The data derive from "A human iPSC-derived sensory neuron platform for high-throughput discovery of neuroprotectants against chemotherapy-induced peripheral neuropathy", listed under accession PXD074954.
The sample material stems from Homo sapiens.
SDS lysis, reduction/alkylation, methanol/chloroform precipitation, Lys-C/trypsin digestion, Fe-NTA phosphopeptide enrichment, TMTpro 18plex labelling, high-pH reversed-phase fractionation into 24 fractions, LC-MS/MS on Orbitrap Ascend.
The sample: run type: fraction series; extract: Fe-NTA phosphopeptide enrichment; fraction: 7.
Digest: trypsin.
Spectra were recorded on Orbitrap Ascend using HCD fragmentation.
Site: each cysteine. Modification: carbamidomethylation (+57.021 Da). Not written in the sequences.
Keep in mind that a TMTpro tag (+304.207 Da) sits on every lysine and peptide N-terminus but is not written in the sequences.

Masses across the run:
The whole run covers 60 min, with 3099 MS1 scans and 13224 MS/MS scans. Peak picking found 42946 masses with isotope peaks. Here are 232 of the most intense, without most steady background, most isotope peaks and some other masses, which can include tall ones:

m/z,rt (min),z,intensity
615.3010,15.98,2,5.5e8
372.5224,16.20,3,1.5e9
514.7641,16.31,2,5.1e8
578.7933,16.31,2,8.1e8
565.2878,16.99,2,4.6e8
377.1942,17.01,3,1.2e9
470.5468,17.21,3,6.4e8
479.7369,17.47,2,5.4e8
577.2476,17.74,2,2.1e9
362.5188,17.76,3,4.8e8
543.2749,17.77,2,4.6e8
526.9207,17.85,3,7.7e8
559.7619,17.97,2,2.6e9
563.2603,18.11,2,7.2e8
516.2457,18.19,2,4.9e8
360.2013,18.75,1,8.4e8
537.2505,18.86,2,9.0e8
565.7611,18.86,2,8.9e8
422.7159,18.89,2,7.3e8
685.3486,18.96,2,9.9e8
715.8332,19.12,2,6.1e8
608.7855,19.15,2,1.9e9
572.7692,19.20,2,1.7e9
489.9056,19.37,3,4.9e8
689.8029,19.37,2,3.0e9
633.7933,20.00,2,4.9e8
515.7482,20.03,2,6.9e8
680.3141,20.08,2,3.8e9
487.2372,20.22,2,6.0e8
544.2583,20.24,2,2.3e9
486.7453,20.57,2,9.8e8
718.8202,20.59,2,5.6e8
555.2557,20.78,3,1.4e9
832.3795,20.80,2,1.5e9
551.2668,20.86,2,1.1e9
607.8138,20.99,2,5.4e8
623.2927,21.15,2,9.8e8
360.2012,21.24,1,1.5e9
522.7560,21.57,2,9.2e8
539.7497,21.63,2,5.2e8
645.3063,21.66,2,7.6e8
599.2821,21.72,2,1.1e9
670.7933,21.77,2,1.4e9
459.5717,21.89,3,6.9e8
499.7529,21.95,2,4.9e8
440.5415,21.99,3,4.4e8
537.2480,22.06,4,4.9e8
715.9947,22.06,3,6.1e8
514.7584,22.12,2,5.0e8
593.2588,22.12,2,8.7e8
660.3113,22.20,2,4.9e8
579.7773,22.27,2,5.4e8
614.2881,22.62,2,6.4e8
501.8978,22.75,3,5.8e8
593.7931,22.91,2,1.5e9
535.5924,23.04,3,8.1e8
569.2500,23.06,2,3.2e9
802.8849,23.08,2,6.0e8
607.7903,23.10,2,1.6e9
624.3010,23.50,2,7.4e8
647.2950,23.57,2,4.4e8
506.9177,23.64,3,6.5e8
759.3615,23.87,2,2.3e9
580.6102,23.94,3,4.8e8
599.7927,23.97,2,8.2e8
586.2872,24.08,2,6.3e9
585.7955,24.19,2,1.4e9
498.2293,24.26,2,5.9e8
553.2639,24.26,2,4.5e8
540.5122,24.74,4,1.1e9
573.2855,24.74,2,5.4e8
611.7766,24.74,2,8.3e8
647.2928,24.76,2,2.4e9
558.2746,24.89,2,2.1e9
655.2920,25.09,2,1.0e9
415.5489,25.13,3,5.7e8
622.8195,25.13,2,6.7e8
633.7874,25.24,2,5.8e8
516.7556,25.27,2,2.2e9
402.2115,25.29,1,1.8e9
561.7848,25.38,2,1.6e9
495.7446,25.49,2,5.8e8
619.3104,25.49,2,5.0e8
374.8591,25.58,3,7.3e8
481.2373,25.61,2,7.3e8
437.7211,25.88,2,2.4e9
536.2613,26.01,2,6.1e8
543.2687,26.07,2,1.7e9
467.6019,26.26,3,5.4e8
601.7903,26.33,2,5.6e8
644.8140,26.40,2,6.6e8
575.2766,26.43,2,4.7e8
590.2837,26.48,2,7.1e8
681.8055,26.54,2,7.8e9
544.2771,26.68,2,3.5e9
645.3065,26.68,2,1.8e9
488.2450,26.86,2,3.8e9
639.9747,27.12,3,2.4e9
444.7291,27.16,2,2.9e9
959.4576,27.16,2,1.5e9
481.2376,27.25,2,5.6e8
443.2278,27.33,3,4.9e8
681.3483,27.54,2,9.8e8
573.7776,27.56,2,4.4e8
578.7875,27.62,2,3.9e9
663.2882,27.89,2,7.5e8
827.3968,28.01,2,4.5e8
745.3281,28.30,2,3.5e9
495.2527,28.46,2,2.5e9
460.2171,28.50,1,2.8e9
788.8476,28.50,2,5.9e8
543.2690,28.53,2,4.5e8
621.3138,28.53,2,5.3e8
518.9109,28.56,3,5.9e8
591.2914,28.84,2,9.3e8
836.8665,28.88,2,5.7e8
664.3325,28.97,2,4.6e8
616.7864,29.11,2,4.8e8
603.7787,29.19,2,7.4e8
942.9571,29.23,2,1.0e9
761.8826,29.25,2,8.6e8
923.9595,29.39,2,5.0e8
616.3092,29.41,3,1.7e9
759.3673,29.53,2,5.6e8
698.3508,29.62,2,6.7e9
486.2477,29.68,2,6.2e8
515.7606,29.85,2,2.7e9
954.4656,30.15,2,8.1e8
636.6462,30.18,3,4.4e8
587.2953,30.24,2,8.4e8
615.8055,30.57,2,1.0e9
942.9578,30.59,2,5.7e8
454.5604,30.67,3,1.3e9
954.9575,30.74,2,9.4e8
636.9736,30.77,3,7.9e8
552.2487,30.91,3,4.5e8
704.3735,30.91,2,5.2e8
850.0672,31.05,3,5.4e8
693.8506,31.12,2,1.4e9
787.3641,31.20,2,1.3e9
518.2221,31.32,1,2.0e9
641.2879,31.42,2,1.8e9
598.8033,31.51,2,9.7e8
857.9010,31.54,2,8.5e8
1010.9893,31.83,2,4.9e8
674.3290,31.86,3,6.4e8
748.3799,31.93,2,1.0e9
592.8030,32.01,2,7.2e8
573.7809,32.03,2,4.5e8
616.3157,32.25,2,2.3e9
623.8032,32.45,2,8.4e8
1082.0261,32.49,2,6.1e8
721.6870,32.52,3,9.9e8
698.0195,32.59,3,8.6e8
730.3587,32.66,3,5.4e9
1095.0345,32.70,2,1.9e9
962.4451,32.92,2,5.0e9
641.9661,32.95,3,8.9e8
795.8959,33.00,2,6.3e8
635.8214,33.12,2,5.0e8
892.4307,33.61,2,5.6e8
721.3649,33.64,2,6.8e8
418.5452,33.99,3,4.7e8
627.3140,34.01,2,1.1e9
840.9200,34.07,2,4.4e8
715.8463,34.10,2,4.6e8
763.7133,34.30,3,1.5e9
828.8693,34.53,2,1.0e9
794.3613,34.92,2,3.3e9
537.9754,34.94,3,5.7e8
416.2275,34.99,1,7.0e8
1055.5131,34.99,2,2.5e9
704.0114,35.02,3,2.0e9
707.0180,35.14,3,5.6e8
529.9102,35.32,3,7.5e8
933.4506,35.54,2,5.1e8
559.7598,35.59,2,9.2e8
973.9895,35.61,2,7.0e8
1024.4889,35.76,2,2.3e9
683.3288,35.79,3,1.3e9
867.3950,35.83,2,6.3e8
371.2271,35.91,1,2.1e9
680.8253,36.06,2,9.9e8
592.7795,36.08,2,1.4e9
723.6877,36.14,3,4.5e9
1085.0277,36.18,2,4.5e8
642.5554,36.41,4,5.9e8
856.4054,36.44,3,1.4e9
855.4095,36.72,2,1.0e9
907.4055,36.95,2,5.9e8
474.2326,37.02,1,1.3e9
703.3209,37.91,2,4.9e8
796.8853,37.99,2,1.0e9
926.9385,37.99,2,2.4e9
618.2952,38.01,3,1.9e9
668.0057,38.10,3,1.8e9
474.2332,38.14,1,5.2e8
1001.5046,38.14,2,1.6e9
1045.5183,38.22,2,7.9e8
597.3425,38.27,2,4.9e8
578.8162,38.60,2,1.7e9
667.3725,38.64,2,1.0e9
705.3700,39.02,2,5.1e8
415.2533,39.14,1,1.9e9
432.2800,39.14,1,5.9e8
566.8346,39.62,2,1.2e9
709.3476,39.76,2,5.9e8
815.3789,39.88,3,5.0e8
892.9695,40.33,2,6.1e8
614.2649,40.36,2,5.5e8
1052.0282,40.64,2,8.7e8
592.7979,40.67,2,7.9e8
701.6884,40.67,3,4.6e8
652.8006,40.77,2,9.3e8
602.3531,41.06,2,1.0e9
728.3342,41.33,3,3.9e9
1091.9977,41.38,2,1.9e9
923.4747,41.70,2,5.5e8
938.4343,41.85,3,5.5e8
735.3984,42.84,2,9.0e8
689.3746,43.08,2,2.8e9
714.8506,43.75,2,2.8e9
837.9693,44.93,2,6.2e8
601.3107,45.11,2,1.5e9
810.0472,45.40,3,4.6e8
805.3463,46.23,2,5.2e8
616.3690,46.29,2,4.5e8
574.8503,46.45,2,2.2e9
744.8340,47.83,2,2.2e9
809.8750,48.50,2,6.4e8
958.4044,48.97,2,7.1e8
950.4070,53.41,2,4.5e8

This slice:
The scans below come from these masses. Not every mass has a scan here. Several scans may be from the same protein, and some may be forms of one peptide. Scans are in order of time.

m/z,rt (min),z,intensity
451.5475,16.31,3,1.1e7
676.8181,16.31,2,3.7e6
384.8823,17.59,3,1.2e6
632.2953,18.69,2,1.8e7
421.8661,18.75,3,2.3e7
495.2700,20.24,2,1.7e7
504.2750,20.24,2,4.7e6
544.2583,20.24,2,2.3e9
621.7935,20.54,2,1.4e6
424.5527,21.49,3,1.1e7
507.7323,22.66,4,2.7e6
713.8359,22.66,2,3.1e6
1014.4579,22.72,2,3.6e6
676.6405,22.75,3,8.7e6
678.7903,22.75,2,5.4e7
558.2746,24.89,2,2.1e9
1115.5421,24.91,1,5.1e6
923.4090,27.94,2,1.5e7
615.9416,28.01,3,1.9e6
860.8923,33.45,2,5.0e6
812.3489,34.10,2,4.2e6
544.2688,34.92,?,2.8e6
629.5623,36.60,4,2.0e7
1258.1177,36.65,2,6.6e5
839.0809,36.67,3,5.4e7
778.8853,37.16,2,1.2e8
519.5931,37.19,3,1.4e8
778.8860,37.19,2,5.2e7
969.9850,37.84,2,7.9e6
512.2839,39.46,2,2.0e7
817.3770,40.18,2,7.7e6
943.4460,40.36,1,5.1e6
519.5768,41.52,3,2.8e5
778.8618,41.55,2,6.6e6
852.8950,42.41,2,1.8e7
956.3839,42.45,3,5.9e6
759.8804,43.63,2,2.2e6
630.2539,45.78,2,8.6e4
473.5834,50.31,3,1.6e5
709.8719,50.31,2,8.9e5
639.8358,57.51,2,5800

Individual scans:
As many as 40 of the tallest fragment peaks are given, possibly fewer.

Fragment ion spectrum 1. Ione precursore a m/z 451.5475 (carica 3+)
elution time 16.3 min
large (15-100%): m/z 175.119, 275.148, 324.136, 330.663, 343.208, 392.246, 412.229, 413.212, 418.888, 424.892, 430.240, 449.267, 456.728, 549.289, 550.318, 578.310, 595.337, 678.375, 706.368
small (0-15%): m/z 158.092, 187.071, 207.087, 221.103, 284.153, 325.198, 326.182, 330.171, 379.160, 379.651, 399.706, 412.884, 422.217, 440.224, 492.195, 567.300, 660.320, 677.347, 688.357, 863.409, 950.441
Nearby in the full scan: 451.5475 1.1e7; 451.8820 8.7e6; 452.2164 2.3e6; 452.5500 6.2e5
Peak assignments: y1 +R (175.12), y3 +PA (343.21), y5^2+ +HS(+79.97) (324.14), b1 +S (392.25), b2 +G (449.27), b3 +E (578.31), b4 +Q (706.37), b5^2+ +H (422.22), y1-NH3 (158.09), y3-H2O (325.20), y3-NH3 (326.18), y4-H3PO4 (412.23), y4-H2O (492.20), y5-H3PO4 (549.29), y5-H3PO4^2+ (275.15), y6-H3PO4 (677.35), y6-H2O^2+ (379.16), y6-NH3^2+ (379.65), y8-H3PO4 (863.41), b4-H2O (688.36), b5-H2O^2+ (413.21), b6-H3PO4^2+ (456.73), a3 (550.32), a4 (678.38), p-H3PO4^3+ (418.89), int. GE (187.07)
Match: SGEQHS(+79.97)PAR (prob. 99%)
From: Coiled-coil domain-containing protein 92 (CCDC92, Q53HC0)

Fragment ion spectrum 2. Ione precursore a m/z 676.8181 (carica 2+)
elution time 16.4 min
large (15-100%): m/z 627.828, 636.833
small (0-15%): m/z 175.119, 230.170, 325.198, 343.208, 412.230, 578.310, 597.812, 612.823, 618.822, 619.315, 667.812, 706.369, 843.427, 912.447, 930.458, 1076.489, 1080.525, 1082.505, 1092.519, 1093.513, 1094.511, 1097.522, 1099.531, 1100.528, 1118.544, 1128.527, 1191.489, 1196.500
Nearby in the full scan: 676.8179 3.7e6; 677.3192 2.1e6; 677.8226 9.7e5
Same neutral mass as scan 1, at another charge and at about the same time. Shared peaks include that scan's b3, b4, y1 and y3.
Peak assignments: y1 +R (175.12), y3 +PA (343.21), b3 +SGE (578.31), b4 +Q (706.37), b5 +H (843.43), y3-H2O (325.20), y4-H3PO4 (412.23), b6-H3PO4 (912.45), p-H3PO4^2+ (627.83), p-H2O^2+ (667.81)
Match: SGEQHS(+79.97)PAR (prob. 99%)
From: Coiled-coil domain-containing protein 92 (CCDC92, Q53HC0)

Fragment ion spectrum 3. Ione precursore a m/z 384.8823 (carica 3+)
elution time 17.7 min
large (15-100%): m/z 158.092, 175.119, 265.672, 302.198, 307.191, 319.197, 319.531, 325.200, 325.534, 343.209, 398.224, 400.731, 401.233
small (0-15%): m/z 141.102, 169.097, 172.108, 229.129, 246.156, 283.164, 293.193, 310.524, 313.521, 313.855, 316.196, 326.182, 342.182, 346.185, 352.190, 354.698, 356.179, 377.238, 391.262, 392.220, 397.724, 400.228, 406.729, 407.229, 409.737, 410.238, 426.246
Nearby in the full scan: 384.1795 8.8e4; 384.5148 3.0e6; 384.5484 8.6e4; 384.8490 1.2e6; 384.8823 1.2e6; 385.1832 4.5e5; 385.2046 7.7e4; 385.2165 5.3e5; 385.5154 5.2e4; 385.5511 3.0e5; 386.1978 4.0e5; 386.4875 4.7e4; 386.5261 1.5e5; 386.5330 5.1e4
Peak assignments: y1 +R (175.12), y2 +A (246.16), y3 +P (343.21), y3^2+ (172.11), y4 +G (400.23), y1-NH3 (158.09), y2-NH3 (229.13), y3-H2O (325.20), y3-NH3 (326.18)
Match: DVFSGPAR (prob. 50%); alternatively something else (prob. 50%)
From: von Willebrand factor A domain-containing protein 5B2 (VWA5B2, Q8N398), if the peptide is right

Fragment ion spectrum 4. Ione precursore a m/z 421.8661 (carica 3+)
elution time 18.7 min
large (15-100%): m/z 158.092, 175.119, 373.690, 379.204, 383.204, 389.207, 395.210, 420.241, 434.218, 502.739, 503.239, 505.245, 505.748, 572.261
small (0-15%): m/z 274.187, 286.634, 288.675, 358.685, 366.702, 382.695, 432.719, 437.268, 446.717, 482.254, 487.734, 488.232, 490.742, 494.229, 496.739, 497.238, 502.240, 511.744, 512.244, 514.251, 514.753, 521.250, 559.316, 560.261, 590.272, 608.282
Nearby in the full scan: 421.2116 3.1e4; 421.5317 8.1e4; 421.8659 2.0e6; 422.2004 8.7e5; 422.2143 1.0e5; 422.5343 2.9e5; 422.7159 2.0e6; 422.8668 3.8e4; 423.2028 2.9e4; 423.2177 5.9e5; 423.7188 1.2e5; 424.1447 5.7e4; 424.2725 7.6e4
Peak assignments: y1 +R (175.12), y2 +V (274.19), y3 +C (434.22), y4 +S (521.25), b1 +D (420.24), b2^2+ +R (288.68), y1-NH3 (158.09), y4-H2O (503.24), y5-H3PO4 (590.27), y6-H3PO4^2+ (373.69), b2-NH3 (559.32), b4-H3PO4^2+ (366.70), b5-H3PO4^2+ (446.72), p-H3PO4^3+ (389.21)
Match: DRS(+79.97)SCVR (prob. 80%); alternatively DRSS(+79.97)CVR (prob. 20%)
The fragments leave the site open.
From: NK-tumor recognition protein (NKTR, P30414)

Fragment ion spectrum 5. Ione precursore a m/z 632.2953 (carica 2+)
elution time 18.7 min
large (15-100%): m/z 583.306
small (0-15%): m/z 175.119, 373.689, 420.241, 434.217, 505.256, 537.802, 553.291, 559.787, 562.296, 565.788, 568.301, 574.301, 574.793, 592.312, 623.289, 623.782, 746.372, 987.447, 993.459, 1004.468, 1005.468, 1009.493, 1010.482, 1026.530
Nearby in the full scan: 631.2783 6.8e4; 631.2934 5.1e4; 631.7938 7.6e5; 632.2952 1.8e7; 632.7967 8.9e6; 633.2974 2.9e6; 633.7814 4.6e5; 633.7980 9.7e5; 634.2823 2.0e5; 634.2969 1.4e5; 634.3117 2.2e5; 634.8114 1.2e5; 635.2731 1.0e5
Peak assignments: y1 +R (175.12), y3 +CV (434.22), b1 +D (420.24), y6-H3PO4 (746.37), y6-H3PO4^2+ (373.69), p-H3PO4^2+ (583.31), p-H2O^2+ (623.29), p-NH3^2+ (623.78)
Match: DRS(+79.97)SCVR (prob. 50%); alternatively DRSS(+79.97)CVR (prob. 45%)
The fragments leave the site open.
From: NK-tumor recognition protein (NKTR, P30414)

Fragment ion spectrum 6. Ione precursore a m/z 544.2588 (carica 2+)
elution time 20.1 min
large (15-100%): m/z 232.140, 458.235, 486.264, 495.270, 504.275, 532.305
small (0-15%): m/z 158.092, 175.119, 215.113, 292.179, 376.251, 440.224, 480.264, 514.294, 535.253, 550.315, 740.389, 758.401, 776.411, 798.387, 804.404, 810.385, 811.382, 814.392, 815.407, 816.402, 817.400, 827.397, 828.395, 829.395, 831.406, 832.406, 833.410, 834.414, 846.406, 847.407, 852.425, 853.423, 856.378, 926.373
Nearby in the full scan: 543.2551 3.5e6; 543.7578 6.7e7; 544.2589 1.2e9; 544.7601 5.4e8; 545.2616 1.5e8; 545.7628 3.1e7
Peak assignments: y1 +R (175.12), y2 +G (232.14), y4 +PE (458.24), b1 +A (376.25), b5 (856.38), y1-NH3 (158.09), y2-NH3 (215.11), y4-H2O (440.22), b3-H3PO4 (532.31), b5-H3PO4 (758.40), p-H3PO4^2+ (495.27), p-H2O^2+ (535.25)
Match: ASS(+79.97)PEGR (prob. 95%)
From: Pleckstrin homology domain-containing family A member 4 (PLEKHA4, Q9H4M7)

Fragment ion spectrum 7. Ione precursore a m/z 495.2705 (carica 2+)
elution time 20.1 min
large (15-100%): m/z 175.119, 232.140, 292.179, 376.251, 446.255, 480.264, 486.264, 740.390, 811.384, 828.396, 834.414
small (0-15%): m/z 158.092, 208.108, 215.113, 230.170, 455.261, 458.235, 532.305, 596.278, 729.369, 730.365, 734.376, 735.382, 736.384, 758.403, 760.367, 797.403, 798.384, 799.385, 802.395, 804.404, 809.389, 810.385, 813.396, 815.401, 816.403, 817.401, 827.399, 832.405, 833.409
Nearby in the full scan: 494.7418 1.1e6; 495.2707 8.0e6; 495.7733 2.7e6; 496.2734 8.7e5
Peak assignments: y1 +R (175.12), y2 +G (232.14), y4 +PE (458.24), b1 +A (376.25), b3 +S(-18.01)S (532.31), b5 +PE (758.40), y1-NH3 (158.09), y2-NH3 (215.11), y6-H2O (596.28), b5-H2O (740.39), b6-H2O (797.40), p-H2O^2+ (486.26)
Match: AS(-18.01)SPEGR (prob. 50%); alternatively ASS(-18.01)PEGR (prob. 40%)
The fragments leave the site open.
From: Pleckstrin homology domain-containing family A member 4 (PLEKHA4, Q9H4M7)

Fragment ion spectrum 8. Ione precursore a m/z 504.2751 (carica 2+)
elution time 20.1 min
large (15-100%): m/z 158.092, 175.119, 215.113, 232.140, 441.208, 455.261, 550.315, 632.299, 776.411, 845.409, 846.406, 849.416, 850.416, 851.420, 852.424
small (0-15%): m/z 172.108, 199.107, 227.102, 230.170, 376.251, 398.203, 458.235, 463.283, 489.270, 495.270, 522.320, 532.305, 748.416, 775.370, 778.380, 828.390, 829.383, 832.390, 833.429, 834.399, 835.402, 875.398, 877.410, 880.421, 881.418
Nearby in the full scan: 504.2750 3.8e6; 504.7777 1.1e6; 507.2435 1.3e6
Compared with scan 6, this peptide measures about 79.97 Da lighter. Recurring here: that scan's b1, y1, y2 and y4. Moved by the same mass: that scan's b5 to 776.41.
Peak assignments: y1 +R (175.12), y2 +G (232.14), y4 +PE (458.24), y6 +SS (632.30), b1 +A (376.25), b2 +S (463.28), b3 +S (550.32), b5 +PE (776.41), b6 +G (833.43), y1-NH3 (158.09), y2-NH3 (215.11), y4-NH3 (441.21), b3-H2O (532.31), a3 (522.32), a5 (748.42), p-H2O^2+ (495.27)
Match: ASSPEGR (prob. 99%)
From: Pleckstrin homology domain-containing family A member 4 (PLEKHA4, Q9H4M7)

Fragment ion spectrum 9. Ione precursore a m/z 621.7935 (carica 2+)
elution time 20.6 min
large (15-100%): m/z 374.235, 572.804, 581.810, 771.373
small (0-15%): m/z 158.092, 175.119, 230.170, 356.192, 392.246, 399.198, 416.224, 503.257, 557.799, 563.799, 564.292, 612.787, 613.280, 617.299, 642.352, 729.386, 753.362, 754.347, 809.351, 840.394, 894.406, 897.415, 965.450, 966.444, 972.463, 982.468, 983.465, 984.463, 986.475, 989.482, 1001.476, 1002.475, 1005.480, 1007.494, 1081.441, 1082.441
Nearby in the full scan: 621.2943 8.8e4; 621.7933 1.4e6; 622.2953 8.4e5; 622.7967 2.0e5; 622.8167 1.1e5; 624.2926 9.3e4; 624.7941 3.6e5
Peak assignments: y1 +R (175.12), y4 +PSG (416.22), y5 +S (503.26), y6 +N (617.30), y8 +PG (771.37), y1-NH3 (158.09), y4-NH3 (399.20), y8-H2O (753.36), y8-NH3 (754.35), b4-H3PO4 (642.35), b5-H3PO4 (729.39), b5-H2O (809.35), p-H3PO4^2+ (572.80), p-H2O^2+ (612.79), p-NH3^2+ (613.28)
Match: S(+79.97)PGNSPSGR (prob. 99%)
From: Mitogen-activated protein kinase kinase kinase 1 (MAP3K1, Q13233)

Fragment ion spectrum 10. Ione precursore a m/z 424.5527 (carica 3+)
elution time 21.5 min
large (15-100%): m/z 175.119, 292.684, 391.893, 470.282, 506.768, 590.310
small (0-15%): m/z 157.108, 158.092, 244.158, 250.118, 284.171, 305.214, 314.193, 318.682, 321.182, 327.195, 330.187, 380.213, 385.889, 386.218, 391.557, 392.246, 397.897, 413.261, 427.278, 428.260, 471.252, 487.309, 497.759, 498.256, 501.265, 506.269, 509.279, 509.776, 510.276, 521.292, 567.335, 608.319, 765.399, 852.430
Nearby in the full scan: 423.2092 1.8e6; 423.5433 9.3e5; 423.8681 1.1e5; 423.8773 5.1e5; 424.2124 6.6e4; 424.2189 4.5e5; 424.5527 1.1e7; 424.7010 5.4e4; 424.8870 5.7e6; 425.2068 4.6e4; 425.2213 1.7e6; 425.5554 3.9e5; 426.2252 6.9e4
Peak assignments: y1 +R (175.12), y4 +GVR (487.31), y4^2+ (244.16), y5^2+ +P (292.68), b1 +S (392.25), b2 +E (521.29), y1-H2O (157.11), y1-NH3 (158.09), y2-NH3 (314.19), y3-NH3 (413.26), y4-NH3 (470.28), y5-NH3 (567.34), y5-NH3^2+ (284.17), y6-H3PO4^2+ (327.20), b3-H3PO4 (590.31), p-H3PO4^3+ (391.89), cleaved tag (305.21)
Match: SES(+79.97)PGVRR (prob. 99%)
From: Mitogen-activated protein kinase kinase kinase 1 (MAP3K1, Q13233)

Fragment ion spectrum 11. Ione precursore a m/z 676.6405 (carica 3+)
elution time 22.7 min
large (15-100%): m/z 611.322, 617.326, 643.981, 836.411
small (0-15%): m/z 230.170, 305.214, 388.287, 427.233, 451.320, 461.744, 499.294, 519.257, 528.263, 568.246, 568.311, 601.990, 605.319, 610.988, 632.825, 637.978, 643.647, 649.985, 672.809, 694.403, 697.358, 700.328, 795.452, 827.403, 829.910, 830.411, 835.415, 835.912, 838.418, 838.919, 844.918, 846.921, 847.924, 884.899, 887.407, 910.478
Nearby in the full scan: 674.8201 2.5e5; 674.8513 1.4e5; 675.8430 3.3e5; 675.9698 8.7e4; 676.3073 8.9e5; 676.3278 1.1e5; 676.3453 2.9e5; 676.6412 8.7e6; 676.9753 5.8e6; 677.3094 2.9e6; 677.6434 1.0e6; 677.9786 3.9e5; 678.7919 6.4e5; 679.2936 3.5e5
Peak assignments: y1 +K (451.32), y3 +NE (694.40), y4 +T (795.45), y5 +D (910.48), b2 +GH (499.29), y8-H3PO4^2+ (632.83), y8-H2O^2+ (672.81), b3-H3PO4 (568.31), b4-H3PO4 (697.36), b5-H3PO4^2+ (427.23), b7-H3PO4^2+ (568.25), p-H3PO4^3+ (643.98), cleaved tag (305.21)
Match: GHS(+79.97)ERS(+79.97)DTNEK (prob. 99%)
From: NK-tumor recognition protein (NKTR, P30414)

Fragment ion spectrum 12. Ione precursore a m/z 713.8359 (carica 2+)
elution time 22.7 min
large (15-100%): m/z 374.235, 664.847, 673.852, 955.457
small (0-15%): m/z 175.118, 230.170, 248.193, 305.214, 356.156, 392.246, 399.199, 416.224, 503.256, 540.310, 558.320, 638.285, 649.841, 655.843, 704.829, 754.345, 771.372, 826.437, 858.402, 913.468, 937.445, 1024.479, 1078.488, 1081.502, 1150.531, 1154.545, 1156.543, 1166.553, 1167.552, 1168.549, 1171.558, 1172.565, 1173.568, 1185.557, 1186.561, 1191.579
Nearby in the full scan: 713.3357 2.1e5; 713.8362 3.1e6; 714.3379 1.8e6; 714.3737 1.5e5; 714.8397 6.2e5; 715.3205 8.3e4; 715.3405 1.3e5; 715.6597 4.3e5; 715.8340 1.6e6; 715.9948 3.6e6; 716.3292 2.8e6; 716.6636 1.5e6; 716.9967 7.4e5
Relative to scan 9, the neutral mass is about 184.08 Da heavier. Recurring here: that scan's y1, y4, y5 and y8.
Peak assignments: y1 +R (175.12), y4 +PSG (416.22), y5 +S (503.26), y8 +PGN (771.37), y9 +S (858.40), y10 +P (955.46), y4-NH3 (399.20), y8-NH3 (754.35), y10-H2O (937.45), b3-H3PO4 (558.32), b3-H2O (638.29), b6-H3PO4 (826.44), b7-H3PO4 (913.47), p-H3PO4^2+ (664.85), p-H2O^2+ (704.83), int. SPGN (356.16), cleaved tag (305.21)
Match: S(+79.97)PSPGNSPSGR (prob. 99%)
From: Mitogen-activated protein kinase kinase kinase 1 (MAP3K1, Q13233)

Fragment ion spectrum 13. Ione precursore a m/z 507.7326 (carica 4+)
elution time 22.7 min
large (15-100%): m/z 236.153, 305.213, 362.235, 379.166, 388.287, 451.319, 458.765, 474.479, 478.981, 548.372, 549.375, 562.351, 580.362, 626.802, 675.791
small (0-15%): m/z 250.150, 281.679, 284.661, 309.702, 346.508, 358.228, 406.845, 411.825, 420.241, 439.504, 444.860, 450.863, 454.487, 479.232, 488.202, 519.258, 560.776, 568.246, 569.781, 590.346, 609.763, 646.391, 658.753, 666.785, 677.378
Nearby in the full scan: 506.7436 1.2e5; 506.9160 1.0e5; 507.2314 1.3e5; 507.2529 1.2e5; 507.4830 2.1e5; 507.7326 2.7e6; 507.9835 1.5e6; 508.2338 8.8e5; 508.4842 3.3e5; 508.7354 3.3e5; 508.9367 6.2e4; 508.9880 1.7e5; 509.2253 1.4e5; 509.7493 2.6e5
Peak assignments: y1 +K (451.32), y2 +E (580.36), b1 +G (362.24), b2^2+ +H (250.15), b7^3+ (411.83), y2-H2O (562.35), y2-H2O^2+ (281.68), y3-NH3 (677.38), b3-H3PO4^2+ (284.66), b7-H3PO4^2+ (568.25), b8-H2O^2+ (658.75), b9-H3PO4^2+ (675.79), cleaved tag (305.21)
Match: GHS(+79.97)ERS(+79.97)DTNEK (prob. 95%)
From: NK-tumor recognition protein (NKTR, P30414)

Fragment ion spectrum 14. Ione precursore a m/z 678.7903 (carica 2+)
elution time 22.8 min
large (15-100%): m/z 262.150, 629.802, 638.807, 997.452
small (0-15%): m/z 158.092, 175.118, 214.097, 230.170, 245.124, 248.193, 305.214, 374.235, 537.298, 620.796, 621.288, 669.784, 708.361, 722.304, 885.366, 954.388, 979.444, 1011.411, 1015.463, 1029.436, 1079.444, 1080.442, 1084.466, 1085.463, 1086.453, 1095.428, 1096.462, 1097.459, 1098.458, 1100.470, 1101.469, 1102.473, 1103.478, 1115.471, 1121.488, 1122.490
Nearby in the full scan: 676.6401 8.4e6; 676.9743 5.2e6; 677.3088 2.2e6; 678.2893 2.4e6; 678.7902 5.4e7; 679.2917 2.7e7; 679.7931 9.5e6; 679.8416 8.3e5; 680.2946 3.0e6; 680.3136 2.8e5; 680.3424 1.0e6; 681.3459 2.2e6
Peak assignments: y1 +R (175.12), y2 +S (262.15), y7 (722.30), y8 +Y (885.37), b7 (1095.43), y1-NH3 (158.09), y2-NH3 (245.12), b2-H3PO4 (537.30), b4-H3PO4 (708.36), b7-H3PO4 (997.45), p-H3PO4^2+ (629.80), p-H2O^2+ (669.78), cleaved tag (305.21)
Match: S(+79.97)YGNSSDSR (prob. 99%)
From: Selenoprotein K (SELENOK, Q9Y6D0)

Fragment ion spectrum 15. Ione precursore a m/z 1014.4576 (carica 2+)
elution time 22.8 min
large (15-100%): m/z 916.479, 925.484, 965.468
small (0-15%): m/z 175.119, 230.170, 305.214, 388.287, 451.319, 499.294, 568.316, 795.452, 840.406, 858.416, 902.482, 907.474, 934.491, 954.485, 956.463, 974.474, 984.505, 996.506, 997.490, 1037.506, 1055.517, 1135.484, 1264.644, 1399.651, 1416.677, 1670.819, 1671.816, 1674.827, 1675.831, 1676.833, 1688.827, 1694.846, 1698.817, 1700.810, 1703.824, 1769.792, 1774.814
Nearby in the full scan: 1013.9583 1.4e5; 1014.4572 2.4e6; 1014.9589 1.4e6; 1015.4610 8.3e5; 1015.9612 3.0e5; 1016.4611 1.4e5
Same neutral mass as scan 11, in a different charge state and at about the same time. Recurring here: that scan's b2, y1 and y4.
Peak assignments: y1 +K (451.32), y4 +TNE (795.45), b2 +GH (499.29), y8-H3PO4 (1264.64), b3-H3PO4 (568.32), b7-H3PO4 (1135.48), p-H3PO4^2+ (965.47), cleaved tag (305.21)
Match: GHS(+79.97)ERS(+79.97)DTNEK (prob. 85%); alternatively something else (prob. 15%)
From: NK-tumor recognition protein (NKTR, P30414)

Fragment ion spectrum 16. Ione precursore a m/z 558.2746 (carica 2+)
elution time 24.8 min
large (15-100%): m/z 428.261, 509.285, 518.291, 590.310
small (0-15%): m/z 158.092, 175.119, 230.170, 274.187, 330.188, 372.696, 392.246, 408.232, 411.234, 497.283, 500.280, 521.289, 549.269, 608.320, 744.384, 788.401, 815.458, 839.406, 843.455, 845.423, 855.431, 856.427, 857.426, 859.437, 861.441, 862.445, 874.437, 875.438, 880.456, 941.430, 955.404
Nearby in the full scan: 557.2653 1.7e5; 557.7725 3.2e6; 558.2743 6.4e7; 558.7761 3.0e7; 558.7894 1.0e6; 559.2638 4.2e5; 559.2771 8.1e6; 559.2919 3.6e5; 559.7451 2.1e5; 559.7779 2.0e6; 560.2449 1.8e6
Relative to scan 10, the neutral mass is about 156.10 Da lighter. The peaks in common include scan 10's b1, b2 and y1.
Peak assignments: y1 +R (175.12), y2 +V (274.19), y4 +PG (428.26), b1 +S (392.25), b2 +E (521.29), b6 (941.43), y1-NH3 (158.09), y4-NH3 (411.23), y5-H3PO4 (497.28), b3-H3PO4 (590.31), b5-H3PO4 (744.38), b6-H3PO4 (843.46), p-H3PO4^2+ (509.29), p-H2O^2+ (549.27)
Match: SES(+79.97)PGVR (prob. 99%)
From: Mitogen-activated protein kinase kinase kinase 1 (MAP3K1, Q13233)

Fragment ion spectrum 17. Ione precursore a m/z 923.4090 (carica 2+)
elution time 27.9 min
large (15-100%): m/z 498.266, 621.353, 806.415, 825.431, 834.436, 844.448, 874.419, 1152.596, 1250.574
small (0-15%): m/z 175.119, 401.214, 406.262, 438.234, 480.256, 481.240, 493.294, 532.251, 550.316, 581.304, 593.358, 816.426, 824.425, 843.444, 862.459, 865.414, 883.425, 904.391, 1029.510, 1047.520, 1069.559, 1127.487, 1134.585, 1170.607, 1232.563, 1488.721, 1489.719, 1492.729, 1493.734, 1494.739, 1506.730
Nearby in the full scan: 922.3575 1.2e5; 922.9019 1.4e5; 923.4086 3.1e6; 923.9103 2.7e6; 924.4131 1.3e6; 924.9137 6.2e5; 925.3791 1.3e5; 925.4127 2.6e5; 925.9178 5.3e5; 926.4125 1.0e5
Peak assignments: y1 +R (175.12), y3 +PE (401.21), y4 +P (498.27), y7 +PQT(+79.97) (904.39), b1 +T (406.26), b2 +S (493.29), b3 +G (550.32), b4 +A (621.35), y4-H2O (480.26), y4-NH3 (481.24), y5-H3PO4 (581.30), y7-H3PO4 (806.42), y10-H3PO4 (1127.49), b7-H3PO4 (844.45), b9-H3PO4 (1069.56), b10-H3PO4 (1250.57), a4 (593.36), p-H3PO4^2+ (874.42)
Match: TSGAPGS(+79.97)PQT(+79.97)PPER (prob. 99%)
From: Protein HEXIM2 (HEXIM2, Q96MH2)

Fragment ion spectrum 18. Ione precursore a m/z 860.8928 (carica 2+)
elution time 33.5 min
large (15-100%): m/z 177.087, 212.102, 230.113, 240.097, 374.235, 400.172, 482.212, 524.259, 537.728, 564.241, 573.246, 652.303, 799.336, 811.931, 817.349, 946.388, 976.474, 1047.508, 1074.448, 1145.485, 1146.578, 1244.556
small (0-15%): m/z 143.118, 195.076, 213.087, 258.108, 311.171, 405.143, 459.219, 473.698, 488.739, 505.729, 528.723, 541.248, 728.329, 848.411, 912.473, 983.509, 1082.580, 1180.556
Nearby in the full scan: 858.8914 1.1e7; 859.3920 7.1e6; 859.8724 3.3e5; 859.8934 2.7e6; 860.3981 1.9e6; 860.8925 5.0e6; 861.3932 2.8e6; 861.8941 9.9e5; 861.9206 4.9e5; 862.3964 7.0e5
Peak assignments: y2 +SA (177.09), b4 (817.35), b5 +E (946.39), b6 +Q (1074.45), b7 +A (1145.49), b8 +V (1244.56), y3-H2O (230.11), y5-H2O (459.22), b3-H2O (652.30), b4-H2O (799.34), b5-H3PO4 (848.41), b6-H3PO4 (976.47), b7-H3PO4 (1047.51), b8-H3PO4 (1146.58), b8-CH4SO (1180.56), int. M(+15.99)EQ (405.14)
Match: S(+79.97)PTM(+15.99)EQAVQTASA (prob. 99%)
From: Protein LSM14 homolog A (LSM14A, Q8ND56)

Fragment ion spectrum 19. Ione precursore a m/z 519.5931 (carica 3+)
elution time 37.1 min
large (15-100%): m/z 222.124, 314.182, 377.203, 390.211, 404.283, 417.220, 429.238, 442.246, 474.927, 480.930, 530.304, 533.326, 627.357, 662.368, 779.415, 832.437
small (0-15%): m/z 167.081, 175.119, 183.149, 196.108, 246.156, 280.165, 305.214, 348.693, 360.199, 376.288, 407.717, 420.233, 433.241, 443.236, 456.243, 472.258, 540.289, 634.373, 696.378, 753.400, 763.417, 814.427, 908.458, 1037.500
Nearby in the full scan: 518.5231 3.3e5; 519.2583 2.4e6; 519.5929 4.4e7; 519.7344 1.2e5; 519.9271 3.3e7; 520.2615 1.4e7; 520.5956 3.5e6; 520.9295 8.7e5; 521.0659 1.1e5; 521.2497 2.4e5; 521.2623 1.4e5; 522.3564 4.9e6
Peak assignments: y1 +R (175.12), y2 +A (246.16), y3 +N (360.20), y4 +G (417.22), y5 +L (530.30), y6 +P (627.36), y6^2+ (314.18), b1 +V (404.28), b2 +E (533.33), b3 +E (662.37), b4 +T (763.42), y7-H3PO4 (696.38), y7-H3PO4^2+ (348.69), b5-H3PO4 (832.44), a1 (376.29), a3 (634.37), cleaved tag (305.21)
Match: VEETS(+79.97)PLGNAR (prob. 99%)
From: NK-tumor recognition protein (NKTR, P30414)

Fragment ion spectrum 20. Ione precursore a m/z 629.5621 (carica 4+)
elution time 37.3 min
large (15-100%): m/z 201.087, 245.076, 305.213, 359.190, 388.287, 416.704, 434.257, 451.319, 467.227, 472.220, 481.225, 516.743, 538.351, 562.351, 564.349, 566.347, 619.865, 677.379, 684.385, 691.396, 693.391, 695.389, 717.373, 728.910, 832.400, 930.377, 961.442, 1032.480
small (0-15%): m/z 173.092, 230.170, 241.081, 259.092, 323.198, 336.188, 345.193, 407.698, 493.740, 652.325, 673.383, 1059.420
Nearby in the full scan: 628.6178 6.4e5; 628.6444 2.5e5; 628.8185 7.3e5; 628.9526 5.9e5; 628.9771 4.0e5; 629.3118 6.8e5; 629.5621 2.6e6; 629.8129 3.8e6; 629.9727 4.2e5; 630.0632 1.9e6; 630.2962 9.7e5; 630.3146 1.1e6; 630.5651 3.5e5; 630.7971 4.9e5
Peak assignments: y1 +K (451.32), y2 +D (566.35), y3 +E (695.39), y4^2+ +K (564.35), y6^2+ +EE (693.39), y7^2+ +A (728.91), b1 +E (434.26), b5 (930.38), b6 +E (1059.42), y3-H2O (677.38), y5-H2O^2+ (619.87), y6-H2O^2+ (684.39), b4-H3PO4 (717.37), b5-H3PO4 (832.40), b6-H3PO4 (961.44), b7-H3PO4 (1032.48), int. EA-CO (173.09), int. EA (201.09), int. EE-H2O (241.08), int. DE (245.08), int. EE (259.09), int. EK (562.35), int. EEK-H2O (673.38), int. EEK (691.40), cleaved tag (305.21)
Match: EVS(+79.97)DDEAEEKEDK (prob. 99%)
From: Heat shock protein HSP 90-alpha (HSP90AA1, P07900)

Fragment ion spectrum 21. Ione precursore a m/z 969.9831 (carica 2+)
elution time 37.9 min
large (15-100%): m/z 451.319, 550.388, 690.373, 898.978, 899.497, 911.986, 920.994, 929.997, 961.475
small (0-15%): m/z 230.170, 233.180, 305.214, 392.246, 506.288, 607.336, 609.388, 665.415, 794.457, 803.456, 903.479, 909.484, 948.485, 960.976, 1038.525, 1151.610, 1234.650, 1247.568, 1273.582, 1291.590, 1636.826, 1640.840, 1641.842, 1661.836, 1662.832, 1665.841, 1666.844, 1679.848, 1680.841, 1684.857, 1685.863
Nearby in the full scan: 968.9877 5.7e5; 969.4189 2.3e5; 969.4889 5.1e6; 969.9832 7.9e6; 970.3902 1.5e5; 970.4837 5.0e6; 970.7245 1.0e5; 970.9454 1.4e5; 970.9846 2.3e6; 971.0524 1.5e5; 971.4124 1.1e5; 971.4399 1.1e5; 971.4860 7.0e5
Peak assignments: y1 +K (451.32), y2 +V (550.39), y3 +D (665.42), y4 +E (794.46), y5 +D (909.48), y6 +E (1038.53), y7 +I (1151.61), b1 +S (392.25), b2 +N (506.29), b3 +T (607.34), y8-H3PO4 (1234.65), b4-H3PO4 (690.37), b5-H3PO4 (803.46), b9-H3PO4 (1291.59), p-H3PO4^2+ (920.99), p-H2O^2+ (960.98), p-NH3^2+ (961.48), cleaved tag (305.21)
Match: SNTT(+79.97)IEDEDVK (prob. 99%)
From: Isoform Delta 12 of Calcium/calmodulin-dependent protein kinase type II subunit delta (CAMK2D, Q13557-12) (or a close relative)

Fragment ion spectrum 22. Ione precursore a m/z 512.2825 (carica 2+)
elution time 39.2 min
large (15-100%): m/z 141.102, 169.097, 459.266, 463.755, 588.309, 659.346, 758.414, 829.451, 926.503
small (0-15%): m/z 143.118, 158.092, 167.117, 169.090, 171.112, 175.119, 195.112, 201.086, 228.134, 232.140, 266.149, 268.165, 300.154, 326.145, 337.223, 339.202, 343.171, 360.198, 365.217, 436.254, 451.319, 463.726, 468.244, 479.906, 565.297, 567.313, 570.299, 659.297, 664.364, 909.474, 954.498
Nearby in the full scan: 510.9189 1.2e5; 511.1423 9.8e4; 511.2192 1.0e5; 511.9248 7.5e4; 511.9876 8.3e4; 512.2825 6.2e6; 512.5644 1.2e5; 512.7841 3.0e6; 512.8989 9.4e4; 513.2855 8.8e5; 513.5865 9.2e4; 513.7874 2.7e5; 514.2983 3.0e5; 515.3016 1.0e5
Peak assignments: y1 +R (175.12), y2 +G (232.14), y5 +GGL (459.27), y6 +E (588.31), b1 +M (436.25), b2 +E (565.30), y1-NH3 (158.09), y6-H2O (570.30)
Match: MEGGLGR (prob. 90%)
From: Sepiapterin reductase (SPR, P35270)

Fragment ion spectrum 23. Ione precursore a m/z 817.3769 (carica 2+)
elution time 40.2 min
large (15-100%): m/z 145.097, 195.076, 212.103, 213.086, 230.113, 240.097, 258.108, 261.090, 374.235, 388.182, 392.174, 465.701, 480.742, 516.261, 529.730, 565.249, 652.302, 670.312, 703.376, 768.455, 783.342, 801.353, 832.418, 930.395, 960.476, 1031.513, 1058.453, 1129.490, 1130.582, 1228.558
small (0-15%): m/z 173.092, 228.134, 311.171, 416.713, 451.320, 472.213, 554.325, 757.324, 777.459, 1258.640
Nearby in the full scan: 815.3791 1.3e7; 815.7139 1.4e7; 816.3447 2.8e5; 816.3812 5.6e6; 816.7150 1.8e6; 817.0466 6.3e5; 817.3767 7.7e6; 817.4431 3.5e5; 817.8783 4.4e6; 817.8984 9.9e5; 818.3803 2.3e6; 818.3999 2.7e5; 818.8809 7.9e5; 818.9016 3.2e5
Peak assignments: b1 +S(+79.97) (472.21), b3 +PT (670.31), b4 +M (801.35), b5 +E (930.40), b6 +Q (1058.45), b7 +A (1129.49), b8 +V (1228.56), y4-H2O (388.18), b3-H2O (652.30), b4-H3PO4 (703.38), b4-H2O (783.34), b5-H3PO4 (832.42), b6-H3PO4 (960.48), b7-H3PO4 (1031.51), b8-H3PO4 (1130.58), b9-H3PO4 (1258.64), int. TA-CO (145.10), int. TA (173.09), int. QT-H2O (212.10), int. VQ (228.13), int. QT (230.11), int. EQ-H2O (240.10), int. EQ (258.11), int. ME (261.09)
Match: S(+79.97)PTMEQAVQTAS (prob. 99%)
From: Protein LSM14 homolog A (LSM14A, Q8ND56)

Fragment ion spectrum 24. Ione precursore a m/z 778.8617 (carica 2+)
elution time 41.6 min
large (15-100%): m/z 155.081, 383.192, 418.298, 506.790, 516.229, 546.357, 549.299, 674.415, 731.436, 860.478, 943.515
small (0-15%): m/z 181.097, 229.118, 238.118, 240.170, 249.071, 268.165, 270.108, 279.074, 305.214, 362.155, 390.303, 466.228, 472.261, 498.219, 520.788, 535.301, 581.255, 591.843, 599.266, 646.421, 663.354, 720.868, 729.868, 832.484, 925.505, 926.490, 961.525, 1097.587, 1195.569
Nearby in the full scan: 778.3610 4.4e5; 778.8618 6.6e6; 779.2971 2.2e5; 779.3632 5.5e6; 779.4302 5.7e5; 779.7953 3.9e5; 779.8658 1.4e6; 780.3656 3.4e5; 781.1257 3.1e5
Peak assignments: y2 +DD (249.07), y3 +L (362.16), y5 +PG (516.23), b1 +I (418.30), b2 +Q (546.36), b3 +Q (674.42), b4 +G (731.44), b5 +E (860.48), b8 +T(+79.97)PG (1195.57), y5-H2O (498.22), y6-H3PO4 (599.27), b6-H3PO4 (943.52), b8-H3PO4 (1097.59), a1 (390.30), a3 (646.42), a5 (832.48), p-H3PO4^2+ (729.87), int. PG (155.08), int. LD (229.12), int. PGL (268.17), int. T(+79.97)P (279.07), int. PGLD (383.19), cleaved tag (305.21)
Match: IQQGET(+79.97)PGLDD (prob. 99%)
From: Zinc finger protein 143 (ZNF143, P52747)

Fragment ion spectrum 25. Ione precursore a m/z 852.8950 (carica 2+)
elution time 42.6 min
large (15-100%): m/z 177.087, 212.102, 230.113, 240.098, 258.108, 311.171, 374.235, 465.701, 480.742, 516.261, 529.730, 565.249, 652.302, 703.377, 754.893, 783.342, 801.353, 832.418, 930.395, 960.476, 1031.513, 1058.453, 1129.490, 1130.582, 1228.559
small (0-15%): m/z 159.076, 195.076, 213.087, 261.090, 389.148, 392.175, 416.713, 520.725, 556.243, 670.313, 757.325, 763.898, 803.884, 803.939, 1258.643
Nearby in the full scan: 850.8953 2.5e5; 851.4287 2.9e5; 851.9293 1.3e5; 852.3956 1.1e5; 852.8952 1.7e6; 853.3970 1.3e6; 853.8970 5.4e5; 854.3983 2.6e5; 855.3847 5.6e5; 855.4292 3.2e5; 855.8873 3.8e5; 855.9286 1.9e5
Relative to scan 18, this peptide measures about 16.00 Da lighter. Shared peaks include scan 18's y2. Moved by the same mass: that scan's b4 to 801.35, b5 to 930.40, b6 to 1058.45, b7 to 1129.49, b8 to 1228.56.
Peak assignments: y2 +SA (177.09), b3 +S(+79.97)PT (670.31), b4 +M (801.35), b5 +E (930.40), b6 +Q (1058.45), b7 +A (1129.49), b8 +V (1228.56), y2-H2O (159.08), y3-H2O (230.11), b3-H2O (652.30), b4-H3PO4 (703.38), b4-H2O (783.34), b5-H3PO4 (832.42), b6-H3PO4 (960.48), b7-H3PO4 (1031.51), b8-H3PO4 (1130.58), b9-H3PO4 (1258.64), int. EQ-H2O (240.10), int. EQ (258.11), int. ME (261.09), int. MEQ (389.15)
Match: S(+79.97)PTMEQAVQTASA (prob. 99%)
From: Protein LSM14 homolog A (LSM14A, Q8ND56)

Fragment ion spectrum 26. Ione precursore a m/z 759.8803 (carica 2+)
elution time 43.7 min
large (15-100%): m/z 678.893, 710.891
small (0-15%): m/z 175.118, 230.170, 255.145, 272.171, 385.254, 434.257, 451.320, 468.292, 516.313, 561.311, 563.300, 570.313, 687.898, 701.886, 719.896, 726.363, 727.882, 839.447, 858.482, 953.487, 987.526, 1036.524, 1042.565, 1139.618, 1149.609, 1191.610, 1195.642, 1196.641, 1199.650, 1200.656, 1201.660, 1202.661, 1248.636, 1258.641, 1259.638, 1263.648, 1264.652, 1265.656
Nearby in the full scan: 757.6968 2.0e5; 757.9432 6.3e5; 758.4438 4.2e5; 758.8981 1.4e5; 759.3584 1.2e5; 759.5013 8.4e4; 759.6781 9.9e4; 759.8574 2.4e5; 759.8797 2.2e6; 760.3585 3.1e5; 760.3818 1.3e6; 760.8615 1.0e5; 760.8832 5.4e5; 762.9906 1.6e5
Peak assignments: y1 +R (175.12), y2 +P (272.17), y3 +L (385.25), b1 +E (434.26), b2 +E (563.30), b3 +Y (726.36), b4 +I (839.45), b5 +N (953.49), y2-NH3 (255.15), y4-H3PO4 (468.29), y7-H3PO4 (858.48), y8-H3PO4 (987.53), b6-H3PO4 (1036.52), b7-H3PO4 (1149.61), p-H3PO4^2+ (710.89)
Match: EEYINT(+79.97)LPR (prob. 99%)
From: Rho GTPase-activating protein 5 (ARHGAP5, Q13017)

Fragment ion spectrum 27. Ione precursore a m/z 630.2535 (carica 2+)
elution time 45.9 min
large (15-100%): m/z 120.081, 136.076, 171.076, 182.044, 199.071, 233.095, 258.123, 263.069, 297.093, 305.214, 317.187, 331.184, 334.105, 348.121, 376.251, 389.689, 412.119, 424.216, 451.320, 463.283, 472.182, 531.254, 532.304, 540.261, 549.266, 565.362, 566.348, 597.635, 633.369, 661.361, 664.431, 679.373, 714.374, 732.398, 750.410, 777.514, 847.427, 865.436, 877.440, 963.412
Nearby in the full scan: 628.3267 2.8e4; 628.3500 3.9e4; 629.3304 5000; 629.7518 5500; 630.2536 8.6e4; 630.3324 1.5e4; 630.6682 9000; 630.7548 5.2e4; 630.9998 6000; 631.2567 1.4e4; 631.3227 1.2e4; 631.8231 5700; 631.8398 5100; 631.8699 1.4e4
Peak assignments: y2 +M(+15.99)M (297.09), y3 +D (412.12), b1 +A (376.25), b2 +S (463.28), b6 (963.41), y2-CH4SO (233.10), y3-CH4SO (348.12), b3-H3PO4 (532.30), b4-H3PO4 (679.37), b5-H3PO4 (750.41), b6-H3PO4 (865.44), int. ADM(+15.99) (334.11), immonium F (120.08), cleaved tag (305.21)
Match: ASS(+79.97)FADM(+15.99)M (prob. 70%); alternatively ASS(+79.97)FADMM(+15.99) (prob. 25%)
The fragments leave the site open.
From: Mitochondrial fission regulator 1-like (MTFR1L, Q9H019)

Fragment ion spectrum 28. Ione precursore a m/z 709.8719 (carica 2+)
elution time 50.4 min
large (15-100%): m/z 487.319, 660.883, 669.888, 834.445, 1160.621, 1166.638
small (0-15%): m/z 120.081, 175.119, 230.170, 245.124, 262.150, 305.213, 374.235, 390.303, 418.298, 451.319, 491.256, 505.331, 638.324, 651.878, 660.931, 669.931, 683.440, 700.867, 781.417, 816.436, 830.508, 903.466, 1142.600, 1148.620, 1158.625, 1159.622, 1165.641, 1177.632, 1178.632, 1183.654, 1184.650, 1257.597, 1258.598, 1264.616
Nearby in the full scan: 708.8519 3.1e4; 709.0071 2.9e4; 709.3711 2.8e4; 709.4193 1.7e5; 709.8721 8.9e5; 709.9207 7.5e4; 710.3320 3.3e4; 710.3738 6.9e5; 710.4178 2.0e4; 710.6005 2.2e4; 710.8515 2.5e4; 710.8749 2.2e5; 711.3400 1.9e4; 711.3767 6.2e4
Peak assignments: y1 +R (175.12), y2 +S (262.15), y4 +TQ (491.26), y5 +F (638.32), y7 +PV (834.45), b1 +L (418.30), b4 +S(+79.97)PV (781.42), y2-NH3 (245.12), y7-H2O (816.44), y8-H3PO4 (903.47), b2-H3PO4 (487.32), b4-H3PO4 (683.44), b5-H3PO4 (830.51), a1 (390.30), p-H3PO4^2+ (660.88), p-H2O^2+ (700.87), immonium F (120.08), cleaved tag (305.21)
Match: LS(+79.97)PVFTQSR (prob. 99%)
From: Mitogen-activated protein kinase kinase kinase 1 (MAP3K1, Q13233)

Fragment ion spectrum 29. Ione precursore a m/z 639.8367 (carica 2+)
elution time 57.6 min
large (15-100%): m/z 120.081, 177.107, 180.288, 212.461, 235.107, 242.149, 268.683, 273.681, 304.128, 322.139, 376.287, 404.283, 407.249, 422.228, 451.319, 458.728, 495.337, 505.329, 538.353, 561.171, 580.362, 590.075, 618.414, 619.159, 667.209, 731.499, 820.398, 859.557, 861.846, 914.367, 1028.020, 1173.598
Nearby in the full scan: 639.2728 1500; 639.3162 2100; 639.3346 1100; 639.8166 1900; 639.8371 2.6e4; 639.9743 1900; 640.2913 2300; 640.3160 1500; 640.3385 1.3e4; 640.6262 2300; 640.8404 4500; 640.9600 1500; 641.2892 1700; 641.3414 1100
Peak assignments: b1 +V (404.28), b2 +T (505.33), b3 +L (618.41), b4 +L (731.50), b5 +Q (859.56), y2-H3PO4 (235.11), y3-H3PO4 (322.14), a1 (376.29), int. LQ (242.15), immonium F (120.08)
Match: VTLLQSS(+79.97)F (prob. 85%); alternatively VTLLQS(+79.97)SF (prob. 10%)
The fragments leave the site open.
From: Pleckstrin homology domain-containing family A member 4 (PLEKHA4, Q9H4M7)

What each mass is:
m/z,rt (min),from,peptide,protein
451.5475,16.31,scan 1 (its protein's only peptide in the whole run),SGEQHS(+79.97)PAR,CCDC92 (rests on one peptide)
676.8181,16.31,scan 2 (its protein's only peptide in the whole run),SGEQHS(+79.97)PAR,CCDC92 (rests on one peptide)
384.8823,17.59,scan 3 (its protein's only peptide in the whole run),DVFSGPAR (only a guess),"VWA5B2, if the peptide is right (rests on one peptide)"
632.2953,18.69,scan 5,DRS(+79.97)SCVR (site uncertain),NKTR
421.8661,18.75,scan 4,DRS(+79.97)SCVR (site uncertain),NKTR
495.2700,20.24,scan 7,AS(-18.01)SPEGR (site uncertain),PLEKHA4
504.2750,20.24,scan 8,ASSPEGR,PLEKHA4
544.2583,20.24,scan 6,ASS(+79.97)PEGR,PLEKHA4
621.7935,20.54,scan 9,S(+79.97)PGNSPSGR,MAP3K1
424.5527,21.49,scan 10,SES(+79.97)PGVRR,MAP3K1
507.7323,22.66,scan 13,GHS(+79.97)ERS(+79.97)DTNEK,NKTR
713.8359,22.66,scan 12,S(+79.97)PSPGNSPSGR,MAP3K1
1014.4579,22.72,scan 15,GHS(+79.97)ERS(+79.97)DTNEK,NKTR
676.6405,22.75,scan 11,GHS(+79.97)ERS(+79.97)DTNEK,NKTR
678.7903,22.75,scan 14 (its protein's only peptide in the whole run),S(+79.97)YGNSSDSR,SELENOK (rests on one peptide)
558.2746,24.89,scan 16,SES(+79.97)PGVR,MAP3K1
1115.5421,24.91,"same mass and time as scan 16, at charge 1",SES(+79.97)PGVR,MAP3K1
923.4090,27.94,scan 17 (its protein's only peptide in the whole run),TSGAPGS(+79.97)PQT(+79.97)PPER,HEXIM2 (rests on one peptide)
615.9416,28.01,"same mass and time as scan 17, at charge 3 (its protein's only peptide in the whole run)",TSGAPGS(+79.97)PQT(+79.97)PPER,HEXIM2 (rests on one peptide)
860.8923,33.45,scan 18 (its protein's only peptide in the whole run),S(+79.97)PTM(+15.99)EQAVQTASA,LSM14A (rests on one peptide)
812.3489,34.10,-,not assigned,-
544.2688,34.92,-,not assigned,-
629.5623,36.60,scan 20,EVS(+79.97)DDEAEEKEDK,HSP90AA1
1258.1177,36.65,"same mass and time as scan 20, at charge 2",EVS(+79.97)DDEAEEKEDK,HSP90AA1
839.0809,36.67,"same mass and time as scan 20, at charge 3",EVS(+79.97)DDEAEEKEDK,HSP90AA1
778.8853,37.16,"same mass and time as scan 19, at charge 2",VEETS(+79.97)PLGNAR,NKTR
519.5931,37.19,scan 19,VEETS(+79.97)PLGNAR,NKTR
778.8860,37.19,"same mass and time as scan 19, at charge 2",VEETS(+79.97)PLGNAR,NKTR
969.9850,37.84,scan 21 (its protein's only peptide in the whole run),SNTT(+79.97)IEDEDVK,CAMK2D (or a close relative) (rests on one peptide)
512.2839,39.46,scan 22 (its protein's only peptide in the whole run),MEGGLGR,SPR (rests on one peptide)
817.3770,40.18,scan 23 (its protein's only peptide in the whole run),S(+79.97)PTMEQAVQTAS,LSM14A (rests on one peptide)
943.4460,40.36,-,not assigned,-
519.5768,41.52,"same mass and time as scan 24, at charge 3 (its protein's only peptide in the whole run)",IQQGET(+79.97)PGLDD,ZNF143 (rests on one peptide)
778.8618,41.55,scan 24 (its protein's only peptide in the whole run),IQQGET(+79.97)PGLDD,ZNF143 (rests on one peptide)
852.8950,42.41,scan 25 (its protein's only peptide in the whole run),S(+79.97)PTMEQAVQTASA,LSM14A (rests on one peptide)
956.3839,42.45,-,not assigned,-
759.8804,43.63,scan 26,EEYINT(+79.97)LPR,ARHGAP5
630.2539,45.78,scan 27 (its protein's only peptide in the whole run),ASS(+79.97)FADM(+15.99)M (site uncertain),MTFR1L (rests on one peptide)
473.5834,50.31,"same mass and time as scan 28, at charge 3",LS(+79.97)PVFTQSR,MAP3K1
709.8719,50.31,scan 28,LS(+79.97)PVFTQSR,MAP3K1
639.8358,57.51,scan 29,VTLLQSS(+79.97)F (site uncertain),PLEKHA4

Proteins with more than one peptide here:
- Scans 4, 5, 11, 13, 15 and 19: 3 peptides of NK-tumor recognition protein (NKTR, P30414). These scans cover residues 258-268, 790-796 and 1142-1152 of its 1462 residues.
- Scans 6, 7, 8 and 29: 2 peptides of Pleckstrin homology domain-containing family A member 4 (PLEKHA4, Q9H4M7). These scans cover residues 565-571 and 772-779 of its 779 residues.
- Scans 9, 10, 12, 16 and 28: 5 peptides of Mitogen-activated protein kinase kinase kinase 1 (MAP3K1, Q13233). These scans cover residues 250-260, 264-271 and 1042-1050 of its 1512 residues.
- Scans 18, 23 and 25: 2 peptides of Protein LSM14 homolog A (LSM14A, Q8ND56). These scans cover residues 192-204 of its 463 residues.